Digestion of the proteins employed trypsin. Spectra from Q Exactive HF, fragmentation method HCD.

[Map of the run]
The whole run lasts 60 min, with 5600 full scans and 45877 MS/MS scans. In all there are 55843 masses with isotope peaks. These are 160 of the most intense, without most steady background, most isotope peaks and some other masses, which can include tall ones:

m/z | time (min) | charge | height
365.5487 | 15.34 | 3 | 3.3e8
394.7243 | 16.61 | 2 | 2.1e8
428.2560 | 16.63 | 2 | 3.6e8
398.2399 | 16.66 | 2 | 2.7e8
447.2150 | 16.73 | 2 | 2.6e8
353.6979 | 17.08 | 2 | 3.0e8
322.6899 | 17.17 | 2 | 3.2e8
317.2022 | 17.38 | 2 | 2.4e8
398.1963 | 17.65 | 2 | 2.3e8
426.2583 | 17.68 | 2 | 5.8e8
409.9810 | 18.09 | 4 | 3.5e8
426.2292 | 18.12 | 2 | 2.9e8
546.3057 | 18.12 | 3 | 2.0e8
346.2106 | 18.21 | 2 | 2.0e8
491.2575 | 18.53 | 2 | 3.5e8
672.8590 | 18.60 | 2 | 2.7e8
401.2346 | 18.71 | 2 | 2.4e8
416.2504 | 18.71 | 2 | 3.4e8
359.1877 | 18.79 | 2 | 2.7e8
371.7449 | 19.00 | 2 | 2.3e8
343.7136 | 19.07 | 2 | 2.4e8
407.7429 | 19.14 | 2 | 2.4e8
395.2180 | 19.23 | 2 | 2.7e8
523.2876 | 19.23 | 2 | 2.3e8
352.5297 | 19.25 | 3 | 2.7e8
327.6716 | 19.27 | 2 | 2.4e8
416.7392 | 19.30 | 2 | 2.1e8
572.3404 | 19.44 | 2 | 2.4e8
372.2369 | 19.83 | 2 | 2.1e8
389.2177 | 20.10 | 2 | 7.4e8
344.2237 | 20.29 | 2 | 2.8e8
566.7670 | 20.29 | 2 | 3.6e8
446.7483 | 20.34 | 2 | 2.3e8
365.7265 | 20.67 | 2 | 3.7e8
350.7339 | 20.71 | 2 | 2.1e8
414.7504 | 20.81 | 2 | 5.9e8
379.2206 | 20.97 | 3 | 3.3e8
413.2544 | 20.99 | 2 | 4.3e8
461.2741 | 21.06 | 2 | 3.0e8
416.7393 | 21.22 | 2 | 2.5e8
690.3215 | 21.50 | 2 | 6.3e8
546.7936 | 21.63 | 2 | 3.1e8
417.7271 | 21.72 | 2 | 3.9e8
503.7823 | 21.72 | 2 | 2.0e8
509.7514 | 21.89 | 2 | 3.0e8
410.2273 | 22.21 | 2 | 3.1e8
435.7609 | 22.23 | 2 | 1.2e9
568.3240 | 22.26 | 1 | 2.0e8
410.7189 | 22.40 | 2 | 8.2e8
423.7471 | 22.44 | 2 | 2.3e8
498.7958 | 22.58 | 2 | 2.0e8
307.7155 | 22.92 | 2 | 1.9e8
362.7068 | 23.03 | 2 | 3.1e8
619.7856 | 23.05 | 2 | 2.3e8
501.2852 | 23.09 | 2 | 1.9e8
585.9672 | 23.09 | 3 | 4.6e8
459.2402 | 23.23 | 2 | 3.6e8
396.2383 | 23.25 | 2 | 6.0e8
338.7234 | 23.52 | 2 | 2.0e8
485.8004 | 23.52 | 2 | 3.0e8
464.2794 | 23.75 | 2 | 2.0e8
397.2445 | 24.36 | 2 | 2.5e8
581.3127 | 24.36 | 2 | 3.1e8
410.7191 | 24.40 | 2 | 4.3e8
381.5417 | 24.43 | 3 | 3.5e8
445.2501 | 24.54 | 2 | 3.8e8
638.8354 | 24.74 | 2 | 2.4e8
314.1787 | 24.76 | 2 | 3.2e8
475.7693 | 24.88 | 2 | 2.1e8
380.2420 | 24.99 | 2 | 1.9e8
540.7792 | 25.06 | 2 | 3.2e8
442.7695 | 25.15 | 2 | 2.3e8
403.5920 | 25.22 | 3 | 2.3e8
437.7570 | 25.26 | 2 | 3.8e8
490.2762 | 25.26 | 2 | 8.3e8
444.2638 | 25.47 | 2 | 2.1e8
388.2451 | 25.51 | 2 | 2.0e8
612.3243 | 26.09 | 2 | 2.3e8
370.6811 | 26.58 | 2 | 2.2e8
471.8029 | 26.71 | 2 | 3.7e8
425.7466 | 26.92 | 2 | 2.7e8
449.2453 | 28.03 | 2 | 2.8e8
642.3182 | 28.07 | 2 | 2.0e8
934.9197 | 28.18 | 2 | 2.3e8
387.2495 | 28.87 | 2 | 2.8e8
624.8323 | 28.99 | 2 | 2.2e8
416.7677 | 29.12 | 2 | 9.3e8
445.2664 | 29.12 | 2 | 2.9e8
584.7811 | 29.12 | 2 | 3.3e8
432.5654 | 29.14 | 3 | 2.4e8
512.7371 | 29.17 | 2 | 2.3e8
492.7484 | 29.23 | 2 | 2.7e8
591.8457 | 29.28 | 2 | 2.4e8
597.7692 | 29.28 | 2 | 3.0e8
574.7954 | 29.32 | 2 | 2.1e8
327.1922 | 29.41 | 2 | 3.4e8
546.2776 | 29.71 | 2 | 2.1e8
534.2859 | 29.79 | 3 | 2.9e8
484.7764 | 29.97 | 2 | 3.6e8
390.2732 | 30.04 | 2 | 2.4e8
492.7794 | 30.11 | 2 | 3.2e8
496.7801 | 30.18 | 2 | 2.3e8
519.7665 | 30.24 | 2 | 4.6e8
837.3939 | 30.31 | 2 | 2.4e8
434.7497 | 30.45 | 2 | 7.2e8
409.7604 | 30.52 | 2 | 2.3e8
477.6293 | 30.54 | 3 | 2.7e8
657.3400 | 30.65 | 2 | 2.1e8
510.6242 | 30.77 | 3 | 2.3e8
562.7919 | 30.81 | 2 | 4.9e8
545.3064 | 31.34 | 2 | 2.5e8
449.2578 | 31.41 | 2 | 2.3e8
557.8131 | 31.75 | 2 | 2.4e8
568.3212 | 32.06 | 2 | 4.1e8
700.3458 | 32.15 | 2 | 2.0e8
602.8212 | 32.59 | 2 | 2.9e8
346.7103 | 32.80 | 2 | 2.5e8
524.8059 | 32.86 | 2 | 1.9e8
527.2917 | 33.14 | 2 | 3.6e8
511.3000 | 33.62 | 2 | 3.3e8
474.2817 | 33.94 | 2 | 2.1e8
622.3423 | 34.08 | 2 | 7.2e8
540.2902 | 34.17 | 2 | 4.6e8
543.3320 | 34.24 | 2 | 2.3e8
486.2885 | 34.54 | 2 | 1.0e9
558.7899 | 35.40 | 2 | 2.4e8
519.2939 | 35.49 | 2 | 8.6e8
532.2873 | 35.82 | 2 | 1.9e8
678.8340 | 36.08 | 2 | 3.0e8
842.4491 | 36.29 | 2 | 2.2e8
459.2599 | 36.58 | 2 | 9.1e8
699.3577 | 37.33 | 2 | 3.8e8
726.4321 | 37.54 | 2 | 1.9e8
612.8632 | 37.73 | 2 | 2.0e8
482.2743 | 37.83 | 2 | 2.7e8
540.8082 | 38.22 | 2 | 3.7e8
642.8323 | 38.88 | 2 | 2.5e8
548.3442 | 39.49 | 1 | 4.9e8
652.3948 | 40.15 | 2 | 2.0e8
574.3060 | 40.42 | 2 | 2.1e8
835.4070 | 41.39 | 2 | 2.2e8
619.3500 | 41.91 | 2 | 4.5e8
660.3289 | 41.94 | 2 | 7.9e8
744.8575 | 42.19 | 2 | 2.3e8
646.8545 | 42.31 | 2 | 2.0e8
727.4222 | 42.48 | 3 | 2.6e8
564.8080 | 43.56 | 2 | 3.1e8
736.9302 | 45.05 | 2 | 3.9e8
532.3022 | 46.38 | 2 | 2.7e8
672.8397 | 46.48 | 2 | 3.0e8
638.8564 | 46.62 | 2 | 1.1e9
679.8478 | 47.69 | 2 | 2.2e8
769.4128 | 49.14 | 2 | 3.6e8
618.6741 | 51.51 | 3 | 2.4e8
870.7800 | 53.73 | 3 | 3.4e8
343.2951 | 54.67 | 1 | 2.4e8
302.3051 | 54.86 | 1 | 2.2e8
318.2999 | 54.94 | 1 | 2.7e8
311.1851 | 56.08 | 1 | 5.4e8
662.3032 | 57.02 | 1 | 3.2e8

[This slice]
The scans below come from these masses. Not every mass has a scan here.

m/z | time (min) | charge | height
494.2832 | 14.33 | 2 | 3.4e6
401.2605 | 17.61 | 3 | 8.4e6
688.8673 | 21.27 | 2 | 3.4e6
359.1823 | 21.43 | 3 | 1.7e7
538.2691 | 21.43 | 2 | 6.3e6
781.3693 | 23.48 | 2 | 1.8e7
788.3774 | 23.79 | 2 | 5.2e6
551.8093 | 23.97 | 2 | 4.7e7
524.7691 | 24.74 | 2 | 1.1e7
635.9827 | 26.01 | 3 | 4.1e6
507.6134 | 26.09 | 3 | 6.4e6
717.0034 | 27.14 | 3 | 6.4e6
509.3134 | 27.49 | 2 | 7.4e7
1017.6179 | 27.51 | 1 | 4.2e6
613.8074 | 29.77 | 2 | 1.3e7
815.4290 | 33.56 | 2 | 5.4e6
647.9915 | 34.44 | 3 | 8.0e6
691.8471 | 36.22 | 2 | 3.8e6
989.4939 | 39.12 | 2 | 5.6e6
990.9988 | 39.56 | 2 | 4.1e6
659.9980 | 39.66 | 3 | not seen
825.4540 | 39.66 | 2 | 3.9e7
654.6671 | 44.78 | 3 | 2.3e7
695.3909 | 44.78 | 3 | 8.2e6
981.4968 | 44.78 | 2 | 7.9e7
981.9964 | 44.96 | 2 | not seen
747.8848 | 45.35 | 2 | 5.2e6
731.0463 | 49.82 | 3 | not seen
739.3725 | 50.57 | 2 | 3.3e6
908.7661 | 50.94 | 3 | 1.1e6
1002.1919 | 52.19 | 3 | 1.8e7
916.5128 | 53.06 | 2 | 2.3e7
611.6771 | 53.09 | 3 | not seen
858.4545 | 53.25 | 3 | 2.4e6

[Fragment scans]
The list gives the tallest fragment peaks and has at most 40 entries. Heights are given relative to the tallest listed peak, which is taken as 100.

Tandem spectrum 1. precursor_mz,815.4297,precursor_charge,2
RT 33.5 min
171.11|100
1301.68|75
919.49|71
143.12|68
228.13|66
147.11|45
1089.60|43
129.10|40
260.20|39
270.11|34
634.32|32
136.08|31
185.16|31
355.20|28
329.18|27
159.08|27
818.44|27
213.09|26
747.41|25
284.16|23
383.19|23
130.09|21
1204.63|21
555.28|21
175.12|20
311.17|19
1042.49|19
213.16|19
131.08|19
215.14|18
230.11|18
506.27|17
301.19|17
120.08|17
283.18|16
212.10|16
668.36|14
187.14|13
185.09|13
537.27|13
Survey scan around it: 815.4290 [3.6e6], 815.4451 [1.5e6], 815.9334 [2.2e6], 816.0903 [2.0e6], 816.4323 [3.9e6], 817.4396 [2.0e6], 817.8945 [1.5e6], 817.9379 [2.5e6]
Fragment assignments: 129.10 y_1-H2O, 130.09 y_1-NH3, 131.08 internal GT-CO, 143.12 a_2, 147.11 y_1, 159.08 internal GT, 171.11 b_2, 185.09 internal PD-CO, 187.14 internal IT-CO, 212.10 internal AGT-H2O, 213.09 internal PD, 215.14 internal IT, 228.13 b_3, 230.11 internal AGT, 260.20 y_2, 270.11 internal PDG, 301.19 a_4, 311.17 b_4-H2O, 329.18 b_4, 383.19 internal PDGI, 506.27 y_4, 555.28 internal PDGITA, 634.32 y_5, 747.41 y_6, 818.44 y_7, 919.49 y_8, 1089.60 y_10, 1204.63 y_11, 1301.68 y_12
Best candidate: VAGTPDGITAIQMDIK
Confidence: 99%
Alternative assignments: none in contention

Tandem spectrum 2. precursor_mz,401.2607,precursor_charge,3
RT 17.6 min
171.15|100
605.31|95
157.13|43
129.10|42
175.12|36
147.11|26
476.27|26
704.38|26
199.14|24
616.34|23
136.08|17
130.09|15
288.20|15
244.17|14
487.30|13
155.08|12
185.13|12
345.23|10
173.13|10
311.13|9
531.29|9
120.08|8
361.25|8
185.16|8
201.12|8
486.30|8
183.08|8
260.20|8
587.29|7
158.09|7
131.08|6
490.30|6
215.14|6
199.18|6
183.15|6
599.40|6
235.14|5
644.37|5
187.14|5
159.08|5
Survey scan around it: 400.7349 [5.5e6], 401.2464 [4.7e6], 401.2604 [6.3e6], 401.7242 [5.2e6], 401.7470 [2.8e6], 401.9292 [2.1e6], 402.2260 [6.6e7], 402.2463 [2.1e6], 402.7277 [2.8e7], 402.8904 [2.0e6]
Fragment assignments: 129.10 y_1-H2O, 130.09 y_1-NH3, 136.08 imm. Y, 147.11 y_1, 235.14 y_4-NH3^2+, 244.17 y_2, 486.30 y_4, 490.30 b_4
Best candidate: KVYVLLNKPK
Confidence: 90%
Alternative assignments: none in contention

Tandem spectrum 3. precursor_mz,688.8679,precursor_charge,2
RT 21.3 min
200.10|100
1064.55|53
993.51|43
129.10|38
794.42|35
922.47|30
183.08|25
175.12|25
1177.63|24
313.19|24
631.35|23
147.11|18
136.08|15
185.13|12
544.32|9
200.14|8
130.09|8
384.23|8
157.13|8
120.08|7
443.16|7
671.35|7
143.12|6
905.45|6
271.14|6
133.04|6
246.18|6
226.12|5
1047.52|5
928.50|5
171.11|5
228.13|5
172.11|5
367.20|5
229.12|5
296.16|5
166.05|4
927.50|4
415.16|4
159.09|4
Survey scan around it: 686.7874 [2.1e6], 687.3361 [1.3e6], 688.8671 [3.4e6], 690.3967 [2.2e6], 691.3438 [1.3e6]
Fragment assignments: 136.08 imm. Y, 157.13 internal IA-CO, 172.11 a_2, 175.12 y_1, 183.08 b_2-NH3, 185.13 internal IA, 200.10 b_2, 271.14 internal AAQ, 296.16 b_3-NH3, 313.19 b_3, 367.20 b_4-NH3, 384.23 b_4, 544.32 y_5, 631.35 y_6, 794.42 y_7, 905.45 y_8-NH3, 922.47 y_8, 993.51 y_9, 1047.52 y_10-NH3, 1064.55 y_10, 1177.63 y_11
Best candidate: AQIAAQYSGAQLR
Confidence: 99%
Alternative assignments: none in contention

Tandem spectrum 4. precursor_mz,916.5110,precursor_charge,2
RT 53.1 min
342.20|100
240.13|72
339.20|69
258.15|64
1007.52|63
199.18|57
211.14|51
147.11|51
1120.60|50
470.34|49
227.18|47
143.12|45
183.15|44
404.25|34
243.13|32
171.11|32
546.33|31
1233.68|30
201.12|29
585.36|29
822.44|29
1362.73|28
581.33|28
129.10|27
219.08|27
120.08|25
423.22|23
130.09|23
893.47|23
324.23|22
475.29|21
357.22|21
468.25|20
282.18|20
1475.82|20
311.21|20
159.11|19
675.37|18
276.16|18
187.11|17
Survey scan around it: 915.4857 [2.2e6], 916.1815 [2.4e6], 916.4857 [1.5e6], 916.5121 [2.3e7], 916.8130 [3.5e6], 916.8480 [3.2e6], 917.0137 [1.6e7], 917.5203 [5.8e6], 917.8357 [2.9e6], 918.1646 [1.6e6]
Fragment assignments: 120.08 imm. F, 129.10 y_1-H2O, 130.09 y_1-NH3, 143.12 a_2, 147.11 y_1, 159.11 internal SV-CO, 171.11 b_2, 187.11 internal SV, 199.18 internal LI-CO, 201.12 internal LS, 227.18 internal LI, 240.13 b_3-H2O, 243.13 internal LE, 258.15 b_3, 339.20 b_4-H2O, 342.20 internal VLE, 357.22 b_4, 404.25 y_4, 475.29 y_5, 546.33 y_6, 581.33 b_6-H2O, 675.37 y_7, 822.44 y_8, 893.47 y_9, 1007.52 y_10, 1120.60 y_11, 1233.68 y_12, 1362.73 y_13, 1475.82 y_14
Best candidate: GLSVLELINAFEAATGVK
Confidence: 99%
Alternative assignments: none in contention

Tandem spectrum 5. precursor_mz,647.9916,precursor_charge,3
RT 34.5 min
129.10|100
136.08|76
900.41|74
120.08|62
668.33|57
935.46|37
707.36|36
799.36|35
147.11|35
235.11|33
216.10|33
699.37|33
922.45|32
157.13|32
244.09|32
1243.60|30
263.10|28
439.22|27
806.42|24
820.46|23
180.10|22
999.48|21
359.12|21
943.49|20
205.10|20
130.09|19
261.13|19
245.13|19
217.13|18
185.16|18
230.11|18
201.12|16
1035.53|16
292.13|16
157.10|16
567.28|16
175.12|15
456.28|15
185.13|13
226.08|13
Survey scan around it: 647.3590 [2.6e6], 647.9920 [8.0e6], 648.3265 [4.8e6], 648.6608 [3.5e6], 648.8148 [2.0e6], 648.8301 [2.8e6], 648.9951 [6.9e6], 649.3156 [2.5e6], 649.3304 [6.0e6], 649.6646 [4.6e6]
Fragment assignments: 120.08 imm. F, 129.10 y_1-H2O, 130.09 y_1-NH3, 136.08 imm. Y, 147.11 y_1, 201.12 internal VT, 216.10 a_2, 217.13 internal PF-CO, 226.08 b_2-H2O, 230.11 internal TQ, 244.09 b_2, 245.13 internal PF, 292.13 internal QY, 359.12 b_3, 439.22 y_3, 456.28 internal DLKV, 567.28 y_4, 668.33 y_5, 699.37 b_6, 799.36 y_6, 900.41 y_7, 943.49 b_8, 999.48 y_8, 1243.60 y_10
Best candidate: NEDLKVPFVTMTQYEK
Confidence: 99%
Alternative assignments: none in contention

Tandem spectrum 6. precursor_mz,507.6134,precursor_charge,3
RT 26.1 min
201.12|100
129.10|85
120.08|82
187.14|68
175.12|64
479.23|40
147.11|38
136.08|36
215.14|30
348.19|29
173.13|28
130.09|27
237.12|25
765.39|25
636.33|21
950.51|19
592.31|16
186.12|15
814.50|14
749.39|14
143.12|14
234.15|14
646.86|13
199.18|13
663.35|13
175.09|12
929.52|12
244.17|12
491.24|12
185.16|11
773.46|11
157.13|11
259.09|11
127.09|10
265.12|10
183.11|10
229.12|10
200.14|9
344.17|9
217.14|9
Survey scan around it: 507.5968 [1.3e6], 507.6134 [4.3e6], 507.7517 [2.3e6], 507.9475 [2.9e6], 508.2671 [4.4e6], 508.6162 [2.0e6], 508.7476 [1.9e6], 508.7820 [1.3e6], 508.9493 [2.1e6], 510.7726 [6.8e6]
Fragment assignments: 120.08 imm. F, 129.10 y_1-H2O, 130.09 y_1-NH3, 147.11 y_1, 201.12 a_2, 229.12 b_2, 234.15 y_2, 348.19 y_4, 479.23 y_5, 592.31 y_6, 646.86 y_12^2+, 663.35 y_7, 929.52 b_8
Best candidate: DIKRPFTAIMGGSK
Confidence: 99%
Alternative assignments: none in contention

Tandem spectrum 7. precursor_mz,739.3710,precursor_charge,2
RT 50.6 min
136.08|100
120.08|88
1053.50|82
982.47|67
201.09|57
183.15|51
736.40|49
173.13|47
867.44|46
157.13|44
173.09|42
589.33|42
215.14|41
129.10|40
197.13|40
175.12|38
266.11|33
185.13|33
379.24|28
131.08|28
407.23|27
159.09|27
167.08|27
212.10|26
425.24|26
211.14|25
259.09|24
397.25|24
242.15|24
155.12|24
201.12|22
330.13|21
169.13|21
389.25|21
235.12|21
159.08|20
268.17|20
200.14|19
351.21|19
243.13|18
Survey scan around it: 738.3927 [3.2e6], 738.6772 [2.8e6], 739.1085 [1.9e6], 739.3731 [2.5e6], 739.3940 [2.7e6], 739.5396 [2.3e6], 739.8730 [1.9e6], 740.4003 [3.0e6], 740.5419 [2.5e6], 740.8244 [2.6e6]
Fragment assignments: 120.08 imm. F, 175.12 y_1, 197.13 a_2, 389.25 y_3, 407.23 b_4-H2O, 425.24 b_4, 589.33 y_5, 736.40 y_6, 867.44 y_7, 982.47 y_8, 1053.50 y_9
Best candidate: [Gln->pyro-Glu]-QLSIADMFAETIR
Confidence: 99%
Alternative assignments: none in contention

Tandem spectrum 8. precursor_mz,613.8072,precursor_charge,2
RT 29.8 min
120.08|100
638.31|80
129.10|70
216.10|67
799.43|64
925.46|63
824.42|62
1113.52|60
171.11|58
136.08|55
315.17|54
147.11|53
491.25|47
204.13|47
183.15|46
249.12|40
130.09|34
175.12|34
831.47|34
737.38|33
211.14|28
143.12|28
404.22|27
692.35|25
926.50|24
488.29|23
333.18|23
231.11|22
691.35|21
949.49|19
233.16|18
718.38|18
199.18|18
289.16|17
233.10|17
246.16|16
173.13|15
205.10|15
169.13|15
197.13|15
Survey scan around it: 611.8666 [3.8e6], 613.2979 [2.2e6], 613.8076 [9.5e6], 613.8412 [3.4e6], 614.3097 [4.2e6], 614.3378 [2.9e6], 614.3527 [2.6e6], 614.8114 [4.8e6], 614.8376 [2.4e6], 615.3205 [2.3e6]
Fragment assignments: no assignments
Best candidate: no confident match

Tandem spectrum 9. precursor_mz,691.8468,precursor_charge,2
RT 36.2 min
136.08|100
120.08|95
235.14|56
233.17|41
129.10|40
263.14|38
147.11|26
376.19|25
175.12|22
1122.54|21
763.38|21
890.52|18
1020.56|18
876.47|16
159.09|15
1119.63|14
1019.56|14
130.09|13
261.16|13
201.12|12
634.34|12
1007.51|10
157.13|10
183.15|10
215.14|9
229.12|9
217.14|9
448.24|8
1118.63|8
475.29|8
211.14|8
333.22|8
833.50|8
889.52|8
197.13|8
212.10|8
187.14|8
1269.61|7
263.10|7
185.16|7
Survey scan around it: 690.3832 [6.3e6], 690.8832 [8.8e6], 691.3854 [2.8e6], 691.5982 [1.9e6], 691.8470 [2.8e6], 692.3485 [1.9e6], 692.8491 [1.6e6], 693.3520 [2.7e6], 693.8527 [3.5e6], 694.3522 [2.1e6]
Fragment assignments: 120.08 imm. F, 129.10 y_1-H2O, 130.09 y_1-NH3, 147.11 y_1, 233.17 a_2, 261.16 b_2, 263.10 internal FD, 333.22 y_3, 376.19 b_3, 448.24 y_4, 634.34 y_6, 763.38 y_7, 876.47 y_8, 1007.51 y_9, 1122.54 y_10, 1269.61 y_11
Best candidate: IFDMIESVDSVK
Confidence: 99%
Alternative assignments: none in contention

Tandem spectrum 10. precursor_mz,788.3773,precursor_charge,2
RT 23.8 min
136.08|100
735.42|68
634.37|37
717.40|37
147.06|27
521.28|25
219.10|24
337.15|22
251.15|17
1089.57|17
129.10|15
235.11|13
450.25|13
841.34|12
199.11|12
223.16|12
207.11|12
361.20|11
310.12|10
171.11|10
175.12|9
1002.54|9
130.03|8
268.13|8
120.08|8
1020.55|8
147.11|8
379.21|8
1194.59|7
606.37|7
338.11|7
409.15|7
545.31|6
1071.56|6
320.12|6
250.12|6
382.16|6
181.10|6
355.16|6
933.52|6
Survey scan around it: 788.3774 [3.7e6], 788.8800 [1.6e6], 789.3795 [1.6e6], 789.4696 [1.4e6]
Fragment assignments: 136.08 imm. Y, 171.11 internal TP-CO, 181.10 internal TP-H2O, 199.11 internal TP, 207.11 internal YA-CO, 219.10 y_2, 223.16 a_2, 235.11 internal YA, 251.15 b_2, 361.20 b_3-H2O, 379.21 b_3, 382.16 y_3, 409.15 internal C[Propionamide]YA, 450.25 b_4, 521.28 b_5, 606.37 a_6, 634.37 b_6, 717.40 b_7-H2O, 735.42 b_7, 841.34 y_7, 933.52 b_9, 1002.54 b_10-H2O, 1020.55 b_10, 1194.59 b_11
Best candidate: HIQAALTPTSC[Propionamide]YAE
Confidence: 90%
Alternative assignments: none in contention

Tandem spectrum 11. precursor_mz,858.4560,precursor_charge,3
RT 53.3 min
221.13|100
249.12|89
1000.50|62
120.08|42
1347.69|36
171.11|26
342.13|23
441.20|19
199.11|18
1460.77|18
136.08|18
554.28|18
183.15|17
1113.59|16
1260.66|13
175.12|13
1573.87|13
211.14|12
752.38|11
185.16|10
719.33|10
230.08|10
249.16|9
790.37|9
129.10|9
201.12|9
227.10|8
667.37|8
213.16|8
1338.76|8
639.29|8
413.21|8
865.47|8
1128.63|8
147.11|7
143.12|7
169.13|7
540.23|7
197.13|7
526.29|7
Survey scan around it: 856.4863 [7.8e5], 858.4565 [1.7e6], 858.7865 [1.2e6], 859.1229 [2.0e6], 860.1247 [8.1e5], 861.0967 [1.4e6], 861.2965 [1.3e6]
Fragment assignments: 120.08 imm. F, 171.11 internal PT-CO, 175.12 y_1, 183.15 internal IP-CO, 185.16 internal VL-CO, 199.11 internal PT, 201.12 internal IS, 211.14 internal IP, 213.16 internal VL, 221.13 a_2, 227.10 internal PE, 249.12 b_2, 342.13 internal PED, 441.20 internal PEDV, 540.23 internal PTPED, 554.28 internal PEDVL, 667.37 internal PEDVLI, 719.33 y_5, 790.37 y_6, 1000.50 b_9, 1113.59 b_10, 1260.66 y_10, 1347.69 y_11, 1460.77 b_13, 1573.87 b_14
Best candidate: TFIPTPEDVLISFLPLAHMFER
Confidence: 90%
Alternative assignments: none in contention

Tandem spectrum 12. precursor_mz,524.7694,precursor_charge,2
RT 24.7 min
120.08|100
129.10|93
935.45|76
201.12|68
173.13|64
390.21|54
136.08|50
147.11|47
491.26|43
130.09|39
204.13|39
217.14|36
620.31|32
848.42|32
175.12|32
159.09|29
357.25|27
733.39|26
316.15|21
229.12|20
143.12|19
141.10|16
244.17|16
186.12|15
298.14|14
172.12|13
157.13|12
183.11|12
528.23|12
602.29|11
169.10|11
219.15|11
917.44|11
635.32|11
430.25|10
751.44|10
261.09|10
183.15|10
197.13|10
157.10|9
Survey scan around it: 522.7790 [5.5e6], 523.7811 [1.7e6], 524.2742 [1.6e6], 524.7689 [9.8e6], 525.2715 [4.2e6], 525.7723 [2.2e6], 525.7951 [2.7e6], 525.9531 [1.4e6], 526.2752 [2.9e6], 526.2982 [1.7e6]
Fragment assignments: 129.10 y_1-H2O, 130.09 y_1-NH3, 147.11 y_1, 159.09 imm. W, 173.13 a_2, 183.11 b_2-H2O, 186.12 y_2-H2O, 201.12 b_2, 204.13 y_2, 229.12 internal DI, 298.14 b_3-H2O, 316.15 b_3, 390.21 y_3, 491.26 y_4, 602.29 y_5-H2O, 620.31 y_5, 733.39 y_6, 848.42 y_7, 917.44 y_8-H2O, 935.45 y_8
Best candidate: ISDIETWGK
Confidence: 99%
Alternative assignments: none in contention

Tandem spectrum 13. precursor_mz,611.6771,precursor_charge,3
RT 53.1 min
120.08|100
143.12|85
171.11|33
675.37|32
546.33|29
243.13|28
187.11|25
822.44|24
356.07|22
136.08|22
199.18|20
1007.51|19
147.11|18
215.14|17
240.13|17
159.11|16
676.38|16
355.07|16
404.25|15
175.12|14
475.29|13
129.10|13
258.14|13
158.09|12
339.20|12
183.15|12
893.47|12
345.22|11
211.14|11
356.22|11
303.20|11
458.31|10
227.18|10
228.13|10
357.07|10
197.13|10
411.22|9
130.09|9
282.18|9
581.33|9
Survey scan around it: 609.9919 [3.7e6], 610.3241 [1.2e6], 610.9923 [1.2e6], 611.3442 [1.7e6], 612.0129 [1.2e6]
Fragment assignments: 120.08 imm. F, 129.10 y_1-H2O, 130.09 y_1-NH3, 143.12 a_2, 147.11 y_1, 159.11 internal SV-CO, 171.11 b_2, 187.11 internal SV, 199.18 internal LI-CO, 215.14 internal LE-CO, 227.18 internal LI, 228.13 internal IN, 240.13 b_3-H2O, 243.13 internal LE, 258.14 b_3, 303.20 y_3, 339.20 b_4-H2O, 356.22 internal LEL, 404.25 y_4, 475.29 y_5, 546.33 y_6, 581.33 b_6-H2O, 675.37 y_7, 822.44 y_8, 893.47 y_9, 1007.51 y_10
Best candidate: GLSVLELINAFEAATGVK isolated at M+1
Confidence: 99%
Alternative assignments: none in contention

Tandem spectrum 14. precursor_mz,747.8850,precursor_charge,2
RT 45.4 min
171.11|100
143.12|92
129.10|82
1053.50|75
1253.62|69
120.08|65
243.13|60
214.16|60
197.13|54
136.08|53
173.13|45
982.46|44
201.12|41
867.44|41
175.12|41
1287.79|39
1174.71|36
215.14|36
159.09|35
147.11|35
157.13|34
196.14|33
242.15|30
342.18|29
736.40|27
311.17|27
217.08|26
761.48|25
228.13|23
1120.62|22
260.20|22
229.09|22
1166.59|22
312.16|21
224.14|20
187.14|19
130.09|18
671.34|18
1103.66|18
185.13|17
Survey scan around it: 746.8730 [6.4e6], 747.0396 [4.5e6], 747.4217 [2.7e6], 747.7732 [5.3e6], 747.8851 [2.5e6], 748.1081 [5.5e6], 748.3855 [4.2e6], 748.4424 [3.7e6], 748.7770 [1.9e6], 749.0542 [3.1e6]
Compared with scan 7, this peptide measures about 17.03 Da heavier. The peaks in common include scan 7's y_1, y_6, y_7, y_8 and y_9.
Fragment assignments: 120.08 imm. F, 175.12 y_1, 214.16 a_2, 224.14 b_2-H2O, 242.15 b_2, 311.17 b_3-H2O, 312.16 b_3-NH3, 736.40 y_6, 867.44 y_7, 982.46 y_8, 1053.50 y_9, 1166.59 y_10, 1253.62 y_11
Best candidate: QLSIADMFAETIR
Confidence: 99%
Alternative assignments: none in contention

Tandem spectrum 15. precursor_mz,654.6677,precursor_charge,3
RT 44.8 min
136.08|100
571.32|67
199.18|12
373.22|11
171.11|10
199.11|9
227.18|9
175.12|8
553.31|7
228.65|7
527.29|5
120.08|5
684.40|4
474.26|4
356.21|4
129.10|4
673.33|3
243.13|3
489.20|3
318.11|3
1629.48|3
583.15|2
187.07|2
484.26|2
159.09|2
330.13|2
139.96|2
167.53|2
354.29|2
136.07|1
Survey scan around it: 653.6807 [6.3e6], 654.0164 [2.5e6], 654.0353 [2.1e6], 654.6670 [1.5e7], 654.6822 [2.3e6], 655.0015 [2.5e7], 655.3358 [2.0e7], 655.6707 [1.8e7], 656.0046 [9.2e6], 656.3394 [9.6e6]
Fragment assignments: 136.08 imm. Y, 171.11 internal AV, 175.12 y_1, 199.11 internal PT, 199.18 a_2, 227.18 b_2, 243.13 internal LE, 318.11 internal MDA, 330.13 internal VDD, 356.21 b_3, 373.22 y_3, 474.26 y_4, 489.20 internal ELMD, 553.31 y_5-H2O, 571.32 y_5, 673.33 y_12-NH3^2+, 684.40 y_6
Best candidate: ILELMDAVDDYIPTPTR
Confidence: 90%
Alternative assignments: none in contention

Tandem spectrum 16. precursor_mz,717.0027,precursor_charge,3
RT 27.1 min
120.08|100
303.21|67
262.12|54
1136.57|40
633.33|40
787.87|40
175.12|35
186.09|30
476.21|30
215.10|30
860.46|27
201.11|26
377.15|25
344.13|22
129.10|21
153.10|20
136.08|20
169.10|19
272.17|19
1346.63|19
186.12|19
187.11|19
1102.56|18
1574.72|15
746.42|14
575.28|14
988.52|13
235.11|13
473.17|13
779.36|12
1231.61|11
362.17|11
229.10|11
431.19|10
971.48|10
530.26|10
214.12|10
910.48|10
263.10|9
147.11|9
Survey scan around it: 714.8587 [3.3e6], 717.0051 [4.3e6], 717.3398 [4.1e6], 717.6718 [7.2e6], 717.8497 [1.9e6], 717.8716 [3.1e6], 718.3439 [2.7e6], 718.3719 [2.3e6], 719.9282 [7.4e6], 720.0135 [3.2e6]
Fragment assignments: 120.08 imm. F, 175.12 y_1, 186.12 internal NV-CO, 187.11 a_2, 201.11 internal PM-CO, 214.12 internal NV, 215.10 b_2, 229.10 internal PM, 235.11 internal DF-CO, 262.12 internal FN, 263.10 internal DF, 303.21 y_2, 344.13 internal PMD, 362.17 b_3, 377.15 internal DFN, 473.17 internal PMDE, 476.21 b_4, 575.28 b_5, 633.33 y_5, 746.42 y_6, 779.36 y_13-NH3^2+, 787.87 y_13^2+, 860.46 y_7, 988.52 y_8, 1102.56 y_9, 1231.61 y_10, 1346.63 y_11, 1574.72 y_13
Best candidate: VDFNVPMDENQNITNDKR
Confidence: 99%
Alternative assignments: none in contention

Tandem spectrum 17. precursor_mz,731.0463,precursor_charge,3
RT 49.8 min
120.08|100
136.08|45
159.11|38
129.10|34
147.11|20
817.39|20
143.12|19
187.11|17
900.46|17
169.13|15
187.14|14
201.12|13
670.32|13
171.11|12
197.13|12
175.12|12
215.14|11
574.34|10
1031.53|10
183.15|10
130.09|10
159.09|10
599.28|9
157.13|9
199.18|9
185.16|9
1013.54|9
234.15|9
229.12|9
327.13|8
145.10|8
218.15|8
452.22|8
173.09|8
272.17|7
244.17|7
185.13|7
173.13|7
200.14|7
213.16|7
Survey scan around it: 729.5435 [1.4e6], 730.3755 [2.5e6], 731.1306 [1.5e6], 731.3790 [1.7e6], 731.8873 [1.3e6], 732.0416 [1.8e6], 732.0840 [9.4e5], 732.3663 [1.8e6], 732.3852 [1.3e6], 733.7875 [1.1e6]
Fragment assignments: 120.08 imm. F, 129.10 y_1-H2O, 130.09 y_1-NH3, 147.11 y_1, 234.15 y_2, 327.13 internal PDN, 452.22 y_4, 574.34 b_5, 599.28 y_5, 670.32 y_6, 817.39 y_7, 900.46 b_8, 1013.54 b_9, 1031.53 y_9
Best candidate: KFANLPDNIFTIFAFSMSK
Confidence: 99%
Alternative assignments: none in contention

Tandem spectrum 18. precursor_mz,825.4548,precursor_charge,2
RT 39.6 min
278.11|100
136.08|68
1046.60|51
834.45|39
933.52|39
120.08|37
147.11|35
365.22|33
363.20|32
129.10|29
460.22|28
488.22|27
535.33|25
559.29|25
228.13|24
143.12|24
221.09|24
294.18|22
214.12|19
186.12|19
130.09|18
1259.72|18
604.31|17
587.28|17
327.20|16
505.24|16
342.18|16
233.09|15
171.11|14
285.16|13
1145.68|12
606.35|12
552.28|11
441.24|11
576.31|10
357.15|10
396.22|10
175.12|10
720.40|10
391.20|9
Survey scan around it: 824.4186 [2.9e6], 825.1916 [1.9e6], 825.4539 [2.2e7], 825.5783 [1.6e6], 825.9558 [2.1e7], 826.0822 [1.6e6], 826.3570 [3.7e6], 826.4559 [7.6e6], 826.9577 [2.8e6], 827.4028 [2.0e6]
Fragment assignments: 120.08 imm. F, 129.10 y_1-H2O, 130.09 y_1-NH3, 136.08 imm. Y, 143.12 internal GL-CO, 147.11 y_1, 171.11 internal GL, 186.12 internal NV-CO, 214.12 internal NV, 221.09 b_2, 228.13 internal LN, 278.11 b_3, 285.16 internal GLN, 294.18 y_2, 327.20 internal LNV, 342.18 internal GGLN, 357.15 internal NNAG, 363.20 a_4, 365.22 y_3, 391.20 b_4, 441.24 internal LVNN, 488.22 b_5-NH3, 505.24 b_5, 535.33 y_5, 576.31 a_6, 587.28 b_6-NH3, 604.31 b_6, 606.35 y_6, 720.40 y_7, 834.45 y_8, 933.52 y_9, 1046.60 y_10, 1145.68 y_11, 1259.72 y_12
Best candidate: YGGLNVLVNNAGIAFK
Confidence: 99%
Alternative assignments: none in contention

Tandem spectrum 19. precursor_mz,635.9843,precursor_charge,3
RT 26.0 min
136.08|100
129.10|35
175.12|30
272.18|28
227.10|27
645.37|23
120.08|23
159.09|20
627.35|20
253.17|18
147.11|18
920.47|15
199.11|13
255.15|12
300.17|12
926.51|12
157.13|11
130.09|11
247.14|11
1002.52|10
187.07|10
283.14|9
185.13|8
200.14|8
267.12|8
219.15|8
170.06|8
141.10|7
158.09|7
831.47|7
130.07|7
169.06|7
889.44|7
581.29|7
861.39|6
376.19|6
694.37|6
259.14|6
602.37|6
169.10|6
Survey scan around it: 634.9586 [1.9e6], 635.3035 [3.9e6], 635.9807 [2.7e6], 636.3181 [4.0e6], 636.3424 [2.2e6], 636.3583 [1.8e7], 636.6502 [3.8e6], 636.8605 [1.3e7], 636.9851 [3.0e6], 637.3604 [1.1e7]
Fragment assignments: 136.08 imm. Y, 158.09 y_1-NH3, 159.09 imm. W, 175.12 y_1, 272.18 a_2, 300.17 b_2, 602.37 y_5, 831.47 y_7
Best candidate: WLAPEYDAETQAEVKR
Confidence: 90%
Alternative assignments: none in contention
Probable second peptide in the scan: LRIEDALNATR (2+, m/z 636.36): 627.35 b_5, 645.37 y_6, 889.44 y_8, 1002.52 y_9

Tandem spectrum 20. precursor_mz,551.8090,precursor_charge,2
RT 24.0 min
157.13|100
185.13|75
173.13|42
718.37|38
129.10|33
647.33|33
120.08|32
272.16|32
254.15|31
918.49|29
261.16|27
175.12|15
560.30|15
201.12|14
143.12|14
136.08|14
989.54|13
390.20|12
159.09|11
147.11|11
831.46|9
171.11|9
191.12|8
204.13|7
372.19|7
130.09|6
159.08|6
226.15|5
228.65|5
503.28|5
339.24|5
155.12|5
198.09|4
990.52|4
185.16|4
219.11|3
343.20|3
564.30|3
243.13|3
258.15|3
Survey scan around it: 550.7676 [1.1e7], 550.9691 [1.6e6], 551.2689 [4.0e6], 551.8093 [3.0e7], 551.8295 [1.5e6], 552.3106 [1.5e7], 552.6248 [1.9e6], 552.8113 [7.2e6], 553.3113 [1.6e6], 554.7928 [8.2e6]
Fragment assignments: 129.10 y_1-H2O, 130.09 y_1-NH3, 143.12 internal GL-CO, 147.11 y_1, 157.13 a_2, 159.08 internal AS, 171.11 internal GL, 173.13 internal SL-CO, 185.13 b_2, 201.12 internal SL, 204.13 y_2, 243.13 internal LE, 254.15 b_3-H2O, 258.15 internal SGL, 261.16 y_3, 272.16 b_3, 343.20 internal ASLA, 372.19 y_4-H2O, 390.20 y_4, 503.28 y_5, 560.30 y_6, 647.33 y_7, 718.37 y_8, 831.46 y_9, 918.49 y_10, 989.54 y_11
Best candidate: IASLASGLEGGK
Confidence: 99%
Alternative assignments: none in contention

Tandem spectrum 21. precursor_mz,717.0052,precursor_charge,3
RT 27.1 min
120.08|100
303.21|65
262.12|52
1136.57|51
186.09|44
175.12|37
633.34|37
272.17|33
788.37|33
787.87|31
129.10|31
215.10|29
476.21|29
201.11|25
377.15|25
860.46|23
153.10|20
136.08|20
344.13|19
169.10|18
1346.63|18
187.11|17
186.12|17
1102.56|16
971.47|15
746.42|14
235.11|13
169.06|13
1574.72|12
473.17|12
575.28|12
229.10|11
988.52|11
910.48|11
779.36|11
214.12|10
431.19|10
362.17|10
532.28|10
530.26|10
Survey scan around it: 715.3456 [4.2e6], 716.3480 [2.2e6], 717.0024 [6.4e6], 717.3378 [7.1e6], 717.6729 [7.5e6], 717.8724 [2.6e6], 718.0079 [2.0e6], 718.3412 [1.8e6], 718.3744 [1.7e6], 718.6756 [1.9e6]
The same precursor as scan 16 and at about the same time. Shared peaks include scan 16's y_5, y_6, y_7, y_8, y_9, y_11, y_13 and y_13^2+.
Fragment assignments: 120.08 imm. F, 175.12 y_1, 186.12 internal NV-CO, 187.11 a_2, 201.11 internal PM-CO, 214.12 internal NV, 215.10 b_2, 229.10 internal PM, 262.12 internal FN, 303.21 y_2, 344.13 internal PMD, 362.17 b_3, 377.15 internal DFN, 473.17 internal PMDE, 476.21 b_4, 532.28 y_4, 575.28 b_5, 633.34 y_5, 746.42 y_6, 779.36 y_13-NH3^2+, 787.87 y_13^2+, 788.37 y_13^2+ M+1, 860.46 y_7, 988.52 y_8, 1102.56 y_9, 1346.63 y_11, 1574.72 y_13
Best candidate: VDFNVPMDENQNITNDKR
Confidence: 99%
Alternative assignments: none in contention

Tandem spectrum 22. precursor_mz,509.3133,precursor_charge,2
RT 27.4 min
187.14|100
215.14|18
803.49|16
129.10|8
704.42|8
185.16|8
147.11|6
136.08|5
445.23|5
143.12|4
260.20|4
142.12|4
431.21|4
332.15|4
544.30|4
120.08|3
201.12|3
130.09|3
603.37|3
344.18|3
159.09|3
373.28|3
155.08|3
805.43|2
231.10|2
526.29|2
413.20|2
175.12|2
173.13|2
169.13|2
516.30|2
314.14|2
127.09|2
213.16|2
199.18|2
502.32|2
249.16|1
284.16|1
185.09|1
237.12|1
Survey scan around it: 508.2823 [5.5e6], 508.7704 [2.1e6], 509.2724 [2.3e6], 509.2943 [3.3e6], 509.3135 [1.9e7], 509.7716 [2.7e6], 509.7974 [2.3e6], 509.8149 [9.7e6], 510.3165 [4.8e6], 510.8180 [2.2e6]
Fragment assignments: 129.10 y_1-H2O, 130.09 y_1-NH3, 147.11 y_1, 173.13 internal VT-CO, 185.16 internal IV-CO, 187.14 a_2, 201.12 internal VT, 213.16 internal IV, 215.14 b_2, 231.10 internal TE, 260.20 y_2, 314.14 internal TTE-H2O, 332.15 internal TTE, 373.28 y_3, 431.21 internal VTTE, 445.23 internal TTEL, 502.32 y_4, 516.30 b_5, 603.37 y_5, 704.42 y_6, 803.49 y_7
Best candidate: TIVTTELIK
Confidence: 99%
Alternative assignments: none in contention

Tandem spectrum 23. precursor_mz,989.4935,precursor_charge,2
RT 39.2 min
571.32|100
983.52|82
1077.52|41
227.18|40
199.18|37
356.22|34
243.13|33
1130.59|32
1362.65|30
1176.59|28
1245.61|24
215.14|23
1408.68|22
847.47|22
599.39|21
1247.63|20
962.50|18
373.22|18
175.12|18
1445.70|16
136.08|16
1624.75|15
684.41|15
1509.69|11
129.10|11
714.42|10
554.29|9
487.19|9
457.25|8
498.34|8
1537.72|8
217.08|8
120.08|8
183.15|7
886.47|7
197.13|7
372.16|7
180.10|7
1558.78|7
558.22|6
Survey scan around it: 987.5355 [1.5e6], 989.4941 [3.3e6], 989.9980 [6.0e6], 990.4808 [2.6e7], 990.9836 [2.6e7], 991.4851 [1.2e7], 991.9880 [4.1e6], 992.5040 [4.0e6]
Relative to scan 15, the neutral mass is about 15.99 Da heavier. Shared peaks include that scan's b_2, b_3, y_1, y_3, y_5 and y_6.
Fragment assignments: 136.08 imm. Y, 175.12 y_1, 199.18 a_2, 215.14 internal LE-CO, 227.18 b_2, 243.13 internal LE, 356.22 b_3, 373.22 y_3, 554.29 y_5-NH3, 571.32 y_5, 684.41 y_6, 847.47 y_7, 962.50 y_8, 1077.52 y_9, 1176.59 y_10, 1247.63 y_11, 1362.65 y_12, 1445.70 y_13-CH4SO, 1509.69 y_13, 1558.78 y_14-CH4SO
Best candidate: ILELM[Oxidation]DAVDDYIPTPTR
Confidence: 99%
Alternative assignments: none in contention

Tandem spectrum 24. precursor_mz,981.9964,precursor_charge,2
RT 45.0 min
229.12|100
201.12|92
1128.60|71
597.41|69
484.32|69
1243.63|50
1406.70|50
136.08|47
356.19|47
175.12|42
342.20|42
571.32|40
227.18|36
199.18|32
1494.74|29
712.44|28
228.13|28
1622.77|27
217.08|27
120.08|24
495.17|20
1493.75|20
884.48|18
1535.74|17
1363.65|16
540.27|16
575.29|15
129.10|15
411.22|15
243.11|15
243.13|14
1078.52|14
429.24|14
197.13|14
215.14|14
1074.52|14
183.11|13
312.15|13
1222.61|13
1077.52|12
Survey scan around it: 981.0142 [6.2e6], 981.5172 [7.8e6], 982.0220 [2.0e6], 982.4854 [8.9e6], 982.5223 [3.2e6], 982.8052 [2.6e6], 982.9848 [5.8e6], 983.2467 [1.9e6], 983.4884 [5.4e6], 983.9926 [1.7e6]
Fragment assignments: 136.08 imm. Y, 175.12 y_1, 199.18 a_2, 227.18 b_2, 356.19 y_3-NH3, 571.32 y_5, 1077.52 y_9, 1078.52 y_9 M+1
Best candidate: ILELMDAVDDYIPTPTR isolated at M+1
Confidence: 50%
Alternative assignments: none in contention

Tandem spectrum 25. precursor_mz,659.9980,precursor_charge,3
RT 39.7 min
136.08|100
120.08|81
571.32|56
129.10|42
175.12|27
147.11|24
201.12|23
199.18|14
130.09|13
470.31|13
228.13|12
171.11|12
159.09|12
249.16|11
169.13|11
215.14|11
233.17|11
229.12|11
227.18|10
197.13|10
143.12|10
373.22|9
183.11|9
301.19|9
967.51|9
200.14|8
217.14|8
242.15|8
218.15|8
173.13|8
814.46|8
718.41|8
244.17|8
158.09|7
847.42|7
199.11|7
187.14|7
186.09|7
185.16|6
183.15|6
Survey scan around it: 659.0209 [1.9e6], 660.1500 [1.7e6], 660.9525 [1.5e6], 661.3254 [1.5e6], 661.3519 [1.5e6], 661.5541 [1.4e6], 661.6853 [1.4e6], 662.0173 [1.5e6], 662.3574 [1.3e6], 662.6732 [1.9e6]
Same neutral mass as scan 23, in a different charge state and at about the same time. The peaks in common include scan 23's b_2, y_1, y_3 and y_5.
Fragment assignments: 136.08 imm. Y, 158.09 y_1-NH3, 175.12 y_1, 199.18 a_2, 227.18 b_2, 229.12 y_4-NH3^2+, 373.22 y_3, 571.32 y_5
Best candidate: ILELM[Oxidation]DAVDDYIPTPTR
Confidence: 90%
Alternative assignments: none in contention

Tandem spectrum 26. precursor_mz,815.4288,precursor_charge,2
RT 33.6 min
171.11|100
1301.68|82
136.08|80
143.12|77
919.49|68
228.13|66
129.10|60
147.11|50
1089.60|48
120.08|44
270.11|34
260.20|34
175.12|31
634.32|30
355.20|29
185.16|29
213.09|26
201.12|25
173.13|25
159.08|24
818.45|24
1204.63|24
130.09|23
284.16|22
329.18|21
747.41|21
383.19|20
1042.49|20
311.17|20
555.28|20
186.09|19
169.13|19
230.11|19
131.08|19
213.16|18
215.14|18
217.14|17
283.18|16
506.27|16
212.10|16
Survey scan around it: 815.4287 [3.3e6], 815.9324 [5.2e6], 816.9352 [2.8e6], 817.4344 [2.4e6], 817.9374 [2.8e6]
The same precursor as scan 1 and at about the same time. Shared peaks include that scan's y_4, y_5, y_6, y_7, y_8, y_10, y_11 and y_12.
Fragment assignments: 129.10 y_1-H2O, 130.09 y_1-NH3, 131.08 internal GT-CO, 143.12 a_2, 147.11 y_1, 159.08 internal GT, 171.11 b_2, 212.10 internal AGT-H2O, 213.09 internal PD, 215.14 internal IT, 228.13 b_3, 230.11 internal AGT, 260.20 y_2, 270.11 internal PDG, 311.17 b_4-H2O, 329.18 b_4, 383.19 internal PDGI, 506.27 y_4, 555.28 internal PDGITA, 634.32 y_5, 747.41 y_6, 818.45 y_7, 919.49 y_8, 1089.60 y_10, 1204.63 y_11, 1301.68 y_12
Best candidate: VAGTPDGITAIQMDIK
Confidence: 99%
Alternative assignments: none in contention

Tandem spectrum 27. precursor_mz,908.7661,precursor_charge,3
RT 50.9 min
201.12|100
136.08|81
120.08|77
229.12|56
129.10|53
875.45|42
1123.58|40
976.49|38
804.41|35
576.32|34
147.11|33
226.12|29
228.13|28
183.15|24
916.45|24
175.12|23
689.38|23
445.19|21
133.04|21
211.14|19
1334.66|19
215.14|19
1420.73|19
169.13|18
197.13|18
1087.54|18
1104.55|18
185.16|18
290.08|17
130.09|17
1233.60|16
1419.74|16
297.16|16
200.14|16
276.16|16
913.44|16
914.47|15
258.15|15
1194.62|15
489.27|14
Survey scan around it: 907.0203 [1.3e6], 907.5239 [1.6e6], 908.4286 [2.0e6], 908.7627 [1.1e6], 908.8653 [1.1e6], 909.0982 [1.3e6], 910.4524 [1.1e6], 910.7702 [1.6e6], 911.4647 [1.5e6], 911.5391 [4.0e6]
Fragment assignments: no assignments
Best candidate: no reliable match

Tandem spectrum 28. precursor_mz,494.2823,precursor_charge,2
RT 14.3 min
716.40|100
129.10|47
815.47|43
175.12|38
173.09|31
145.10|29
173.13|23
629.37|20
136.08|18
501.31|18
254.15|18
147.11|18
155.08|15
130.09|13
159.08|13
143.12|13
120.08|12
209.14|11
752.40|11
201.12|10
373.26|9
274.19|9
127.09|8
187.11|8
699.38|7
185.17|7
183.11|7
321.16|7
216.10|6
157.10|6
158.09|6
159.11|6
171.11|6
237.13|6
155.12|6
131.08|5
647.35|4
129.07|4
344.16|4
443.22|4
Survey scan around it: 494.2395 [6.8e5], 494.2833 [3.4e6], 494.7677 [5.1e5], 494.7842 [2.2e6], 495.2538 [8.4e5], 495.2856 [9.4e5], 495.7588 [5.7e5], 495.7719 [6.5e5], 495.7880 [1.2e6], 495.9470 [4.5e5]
Fragment assignments: 145.10 a_2, 155.08 b_2-H2O, 158.09 y_1-NH3, 159.11 internal VS-CO, 173.09 b_2, 173.13 internal TV-CO, 175.12 y_1, 183.11 internal TV-H2O, 187.11 internal VS, 201.12 internal TV, 216.10 internal SQ, 254.15 b_3-H2O, 274.19 y_2, 344.16 internal SQQ, 373.26 y_3, 443.22 internal VSQQ, 501.31 y_4, 629.37 y_5, 699.38 y_6-NH3, 716.40 y_6, 815.47 y_7
Best candidate: ATVSQQVVR
Confidence: 99%
Alternative assignments: none in contention

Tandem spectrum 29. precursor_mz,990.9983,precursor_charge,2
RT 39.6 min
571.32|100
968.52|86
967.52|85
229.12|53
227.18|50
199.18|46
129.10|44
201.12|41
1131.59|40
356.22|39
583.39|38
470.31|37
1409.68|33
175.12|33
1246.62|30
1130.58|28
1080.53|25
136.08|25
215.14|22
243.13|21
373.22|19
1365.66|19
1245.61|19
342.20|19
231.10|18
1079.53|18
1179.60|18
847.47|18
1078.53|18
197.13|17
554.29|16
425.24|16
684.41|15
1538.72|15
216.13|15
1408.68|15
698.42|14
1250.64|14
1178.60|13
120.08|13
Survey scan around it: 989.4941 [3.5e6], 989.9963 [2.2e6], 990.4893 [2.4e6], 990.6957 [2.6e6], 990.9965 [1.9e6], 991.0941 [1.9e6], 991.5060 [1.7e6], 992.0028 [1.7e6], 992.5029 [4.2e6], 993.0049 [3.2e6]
Fragment assignments: 136.08 imm. Y, 175.12 y_1, 199.18 a_2, 227.18 b_2, 356.22 b_3, 373.22 y_3, 554.29 y_5-NH3, 571.32 y_5, 684.41 y_6, 847.47 y_7
Best candidate: ILELM[Oxidation]DAVDDYIPTPTR isolated at M+3
Confidence: 90%
Alternative assignments: none in contention

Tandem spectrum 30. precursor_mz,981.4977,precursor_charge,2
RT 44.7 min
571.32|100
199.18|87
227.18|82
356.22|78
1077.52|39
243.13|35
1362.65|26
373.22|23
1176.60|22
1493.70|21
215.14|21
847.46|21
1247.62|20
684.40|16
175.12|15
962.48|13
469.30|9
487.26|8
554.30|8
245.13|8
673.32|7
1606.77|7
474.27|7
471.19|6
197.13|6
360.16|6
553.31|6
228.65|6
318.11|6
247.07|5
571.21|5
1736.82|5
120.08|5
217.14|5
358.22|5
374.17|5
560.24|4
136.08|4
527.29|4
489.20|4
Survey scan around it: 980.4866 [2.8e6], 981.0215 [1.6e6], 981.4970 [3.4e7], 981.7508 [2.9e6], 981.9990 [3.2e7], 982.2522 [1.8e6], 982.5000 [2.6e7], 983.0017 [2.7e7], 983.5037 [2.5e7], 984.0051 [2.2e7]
Same neutral mass as scan 15, at another charge and at about the same time. Shared peaks include that scan's b_2, b_3, y_1, y_3, y_4, y_5 and y_6.
Fragment assignments: 136.08 imm. Y, 175.12 y_1, 199.18 a_2, 215.14 internal LE-CO, 217.14 internal LM-CO, 227.18 b_2, 243.13 internal LE, 245.13 internal LM, 247.07 internal MD, 318.11 internal MDA, 356.22 b_3, 360.16 internal LMD, 373.22 y_3, 374.17 internal ELM, 469.30 b_4, 474.27 y_4, 487.26 internal LELM, 489.20 internal ELMD, 553.31 y_5-H2O, 554.30 y_5-NH3, 571.32 y_5, 673.32 y_12-NH3^2+, 684.40 y_6, 847.46 y_7, 962.48 y_8, 1077.52 y_9, 1176.60 y_10, 1247.62 y_11, 1362.65 y_12, 1493.70 y_13, 1606.77 y_14
Best candidate: ILELMDAVDDYIPTPTR
Confidence: 99%
Alternative assignments: none in contention

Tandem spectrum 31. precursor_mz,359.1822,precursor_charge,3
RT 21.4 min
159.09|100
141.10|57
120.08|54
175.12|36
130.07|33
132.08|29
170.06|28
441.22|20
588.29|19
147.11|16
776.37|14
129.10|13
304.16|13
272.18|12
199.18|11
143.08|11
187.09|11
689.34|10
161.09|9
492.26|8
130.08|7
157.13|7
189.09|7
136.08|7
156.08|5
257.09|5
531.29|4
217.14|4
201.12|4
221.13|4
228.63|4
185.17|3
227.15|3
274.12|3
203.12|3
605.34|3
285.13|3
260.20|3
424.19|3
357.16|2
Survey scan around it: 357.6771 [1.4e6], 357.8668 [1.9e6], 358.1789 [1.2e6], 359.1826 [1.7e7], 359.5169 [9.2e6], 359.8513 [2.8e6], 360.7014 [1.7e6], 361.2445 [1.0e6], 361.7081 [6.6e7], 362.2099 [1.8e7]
Fragment assignments: 120.08 imm. F, 159.09 imm. W, 161.09 internal ST-CO, 175.12 y_1, 189.09 internal ST, 272.18 a_2, 274.12 internal WS, 285.13 internal FH, 304.16 y_2, 424.19 y_3-NH3, 441.22 y_3, 588.29 y_4, 689.34 y_5, 776.37 y_6
Best candidate: LWSTFHER
Confidence: 98%
Alternative assignments: none in contention

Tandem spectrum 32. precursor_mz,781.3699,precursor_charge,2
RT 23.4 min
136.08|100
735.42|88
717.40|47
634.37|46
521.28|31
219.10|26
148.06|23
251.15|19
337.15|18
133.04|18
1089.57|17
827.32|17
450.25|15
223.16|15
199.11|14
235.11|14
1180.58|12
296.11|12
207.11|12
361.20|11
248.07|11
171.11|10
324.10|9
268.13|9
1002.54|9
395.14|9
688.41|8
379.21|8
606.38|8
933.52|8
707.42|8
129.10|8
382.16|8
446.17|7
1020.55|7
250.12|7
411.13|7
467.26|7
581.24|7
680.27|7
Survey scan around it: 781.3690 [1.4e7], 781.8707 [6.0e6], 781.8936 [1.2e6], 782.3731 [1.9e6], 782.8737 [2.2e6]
Relative to scan 10, the neutral mass is about 14.01 Da lighter. The peaks in common include that scan's b_4, b_5, b_6, b_7, b_9, b_10, y_2 and y_3. Shifted by that mass: that scan's b_11 to 1180.58, y_7 to 827.32.
Fragment assignments: 133.04 imm. C(cam), 136.08 imm. Y, 148.06 y_1, 171.11 internal TP-CO, 199.11 internal TP, 207.11 internal YA-CO, 219.10 y_2, 223.16 a_2, 235.11 internal YA, 248.07 internal SC[Carbamidomethyl], 251.15 b_2, 296.11 internal C[Carbamidomethyl]Y-CO, 324.10 internal C[Carbamidomethyl]Y, 361.20 b_3-H2O, 379.21 b_3, 382.16 y_3, 395.14 internal C[Carbamidomethyl]YA, 411.13 internal SC[Carbamidomethyl]Y, 446.17 internal PTSC[Carbamidomethyl], 450.25 b_4, 467.26 b_9^2+, 521.28 b_5, 606.38 a_6, 634.37 b_6, 680.27 internal PTSC[Carbamidomethyl]YA, 707.42 a_7, 717.40 b_7-H2O, 735.42 b_7, 827.32 y_7, 933.52 b_9, 1002.54 b_10-H2O, 1020.55 b_10, 1180.58 b_11
Best candidate: HIQAALTPTSC[Carbamidomethyl]YAE
Confidence: 99%
Alternative assignments: none in contention

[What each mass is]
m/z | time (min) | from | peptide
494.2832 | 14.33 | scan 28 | ATVSQQVVR
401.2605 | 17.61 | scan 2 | KVYVLLNKPK
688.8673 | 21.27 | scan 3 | AQIAAQYSGAQLR
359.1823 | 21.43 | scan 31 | LWSTFHER
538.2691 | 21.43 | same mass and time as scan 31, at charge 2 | LWSTFHER
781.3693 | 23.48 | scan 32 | HIQAALTPTSC[Carbamidomethyl]YAE
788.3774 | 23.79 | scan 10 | HIQAALTPTSC[Propionamide]YAE
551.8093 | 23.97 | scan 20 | IASLASGLEGGK
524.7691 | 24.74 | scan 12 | ISDIETWGK
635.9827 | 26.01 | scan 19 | WLAPEYDAETQAEVKR
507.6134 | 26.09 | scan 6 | DIKRPFTAIMGGSK
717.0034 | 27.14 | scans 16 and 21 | VDFNVPMDENQNITNDKR
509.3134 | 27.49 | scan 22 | TIVTTELIK
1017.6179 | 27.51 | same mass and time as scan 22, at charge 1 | TIVTTELIK
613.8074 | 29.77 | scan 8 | unknown
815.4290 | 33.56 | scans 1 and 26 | VAGTPDGITAIQMDIK
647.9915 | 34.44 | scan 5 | NEDLKVPFVTMTQYEK
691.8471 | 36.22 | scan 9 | IFDMIESVDSVK
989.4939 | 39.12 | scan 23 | ILELM[Oxidation]DAVDDYIPTPTR
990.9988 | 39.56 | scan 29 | ILELM[Oxidation]DAVDDYIPTPTR isolated at M+3
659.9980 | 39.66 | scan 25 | ILELM[Oxidation]DAVDDYIPTPTR
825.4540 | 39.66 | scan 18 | YGGLNVLVNNAGIAFK
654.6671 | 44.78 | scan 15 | ILELMDAVDDYIPTPTR
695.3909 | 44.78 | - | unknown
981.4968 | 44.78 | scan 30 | ILELMDAVDDYIPTPTR
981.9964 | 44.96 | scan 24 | ILELMDAVDDYIPTPTR isolated at M+1 (only a guess)
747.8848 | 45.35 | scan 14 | QLSIADMFAETIR
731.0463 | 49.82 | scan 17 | KFANLPDNIFTIFAFSMSK
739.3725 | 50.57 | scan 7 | [Gln->pyro-Glu]-QLSIADMFAETIR
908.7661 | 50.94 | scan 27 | unknown
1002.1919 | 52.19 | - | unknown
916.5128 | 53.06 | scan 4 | GLSVLELINAFEAATGVK
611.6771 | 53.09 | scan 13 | GLSVLELINAFEAATGVK isolated at M+1
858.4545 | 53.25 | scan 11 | TFIPTPEDVLISFLPLAHMFER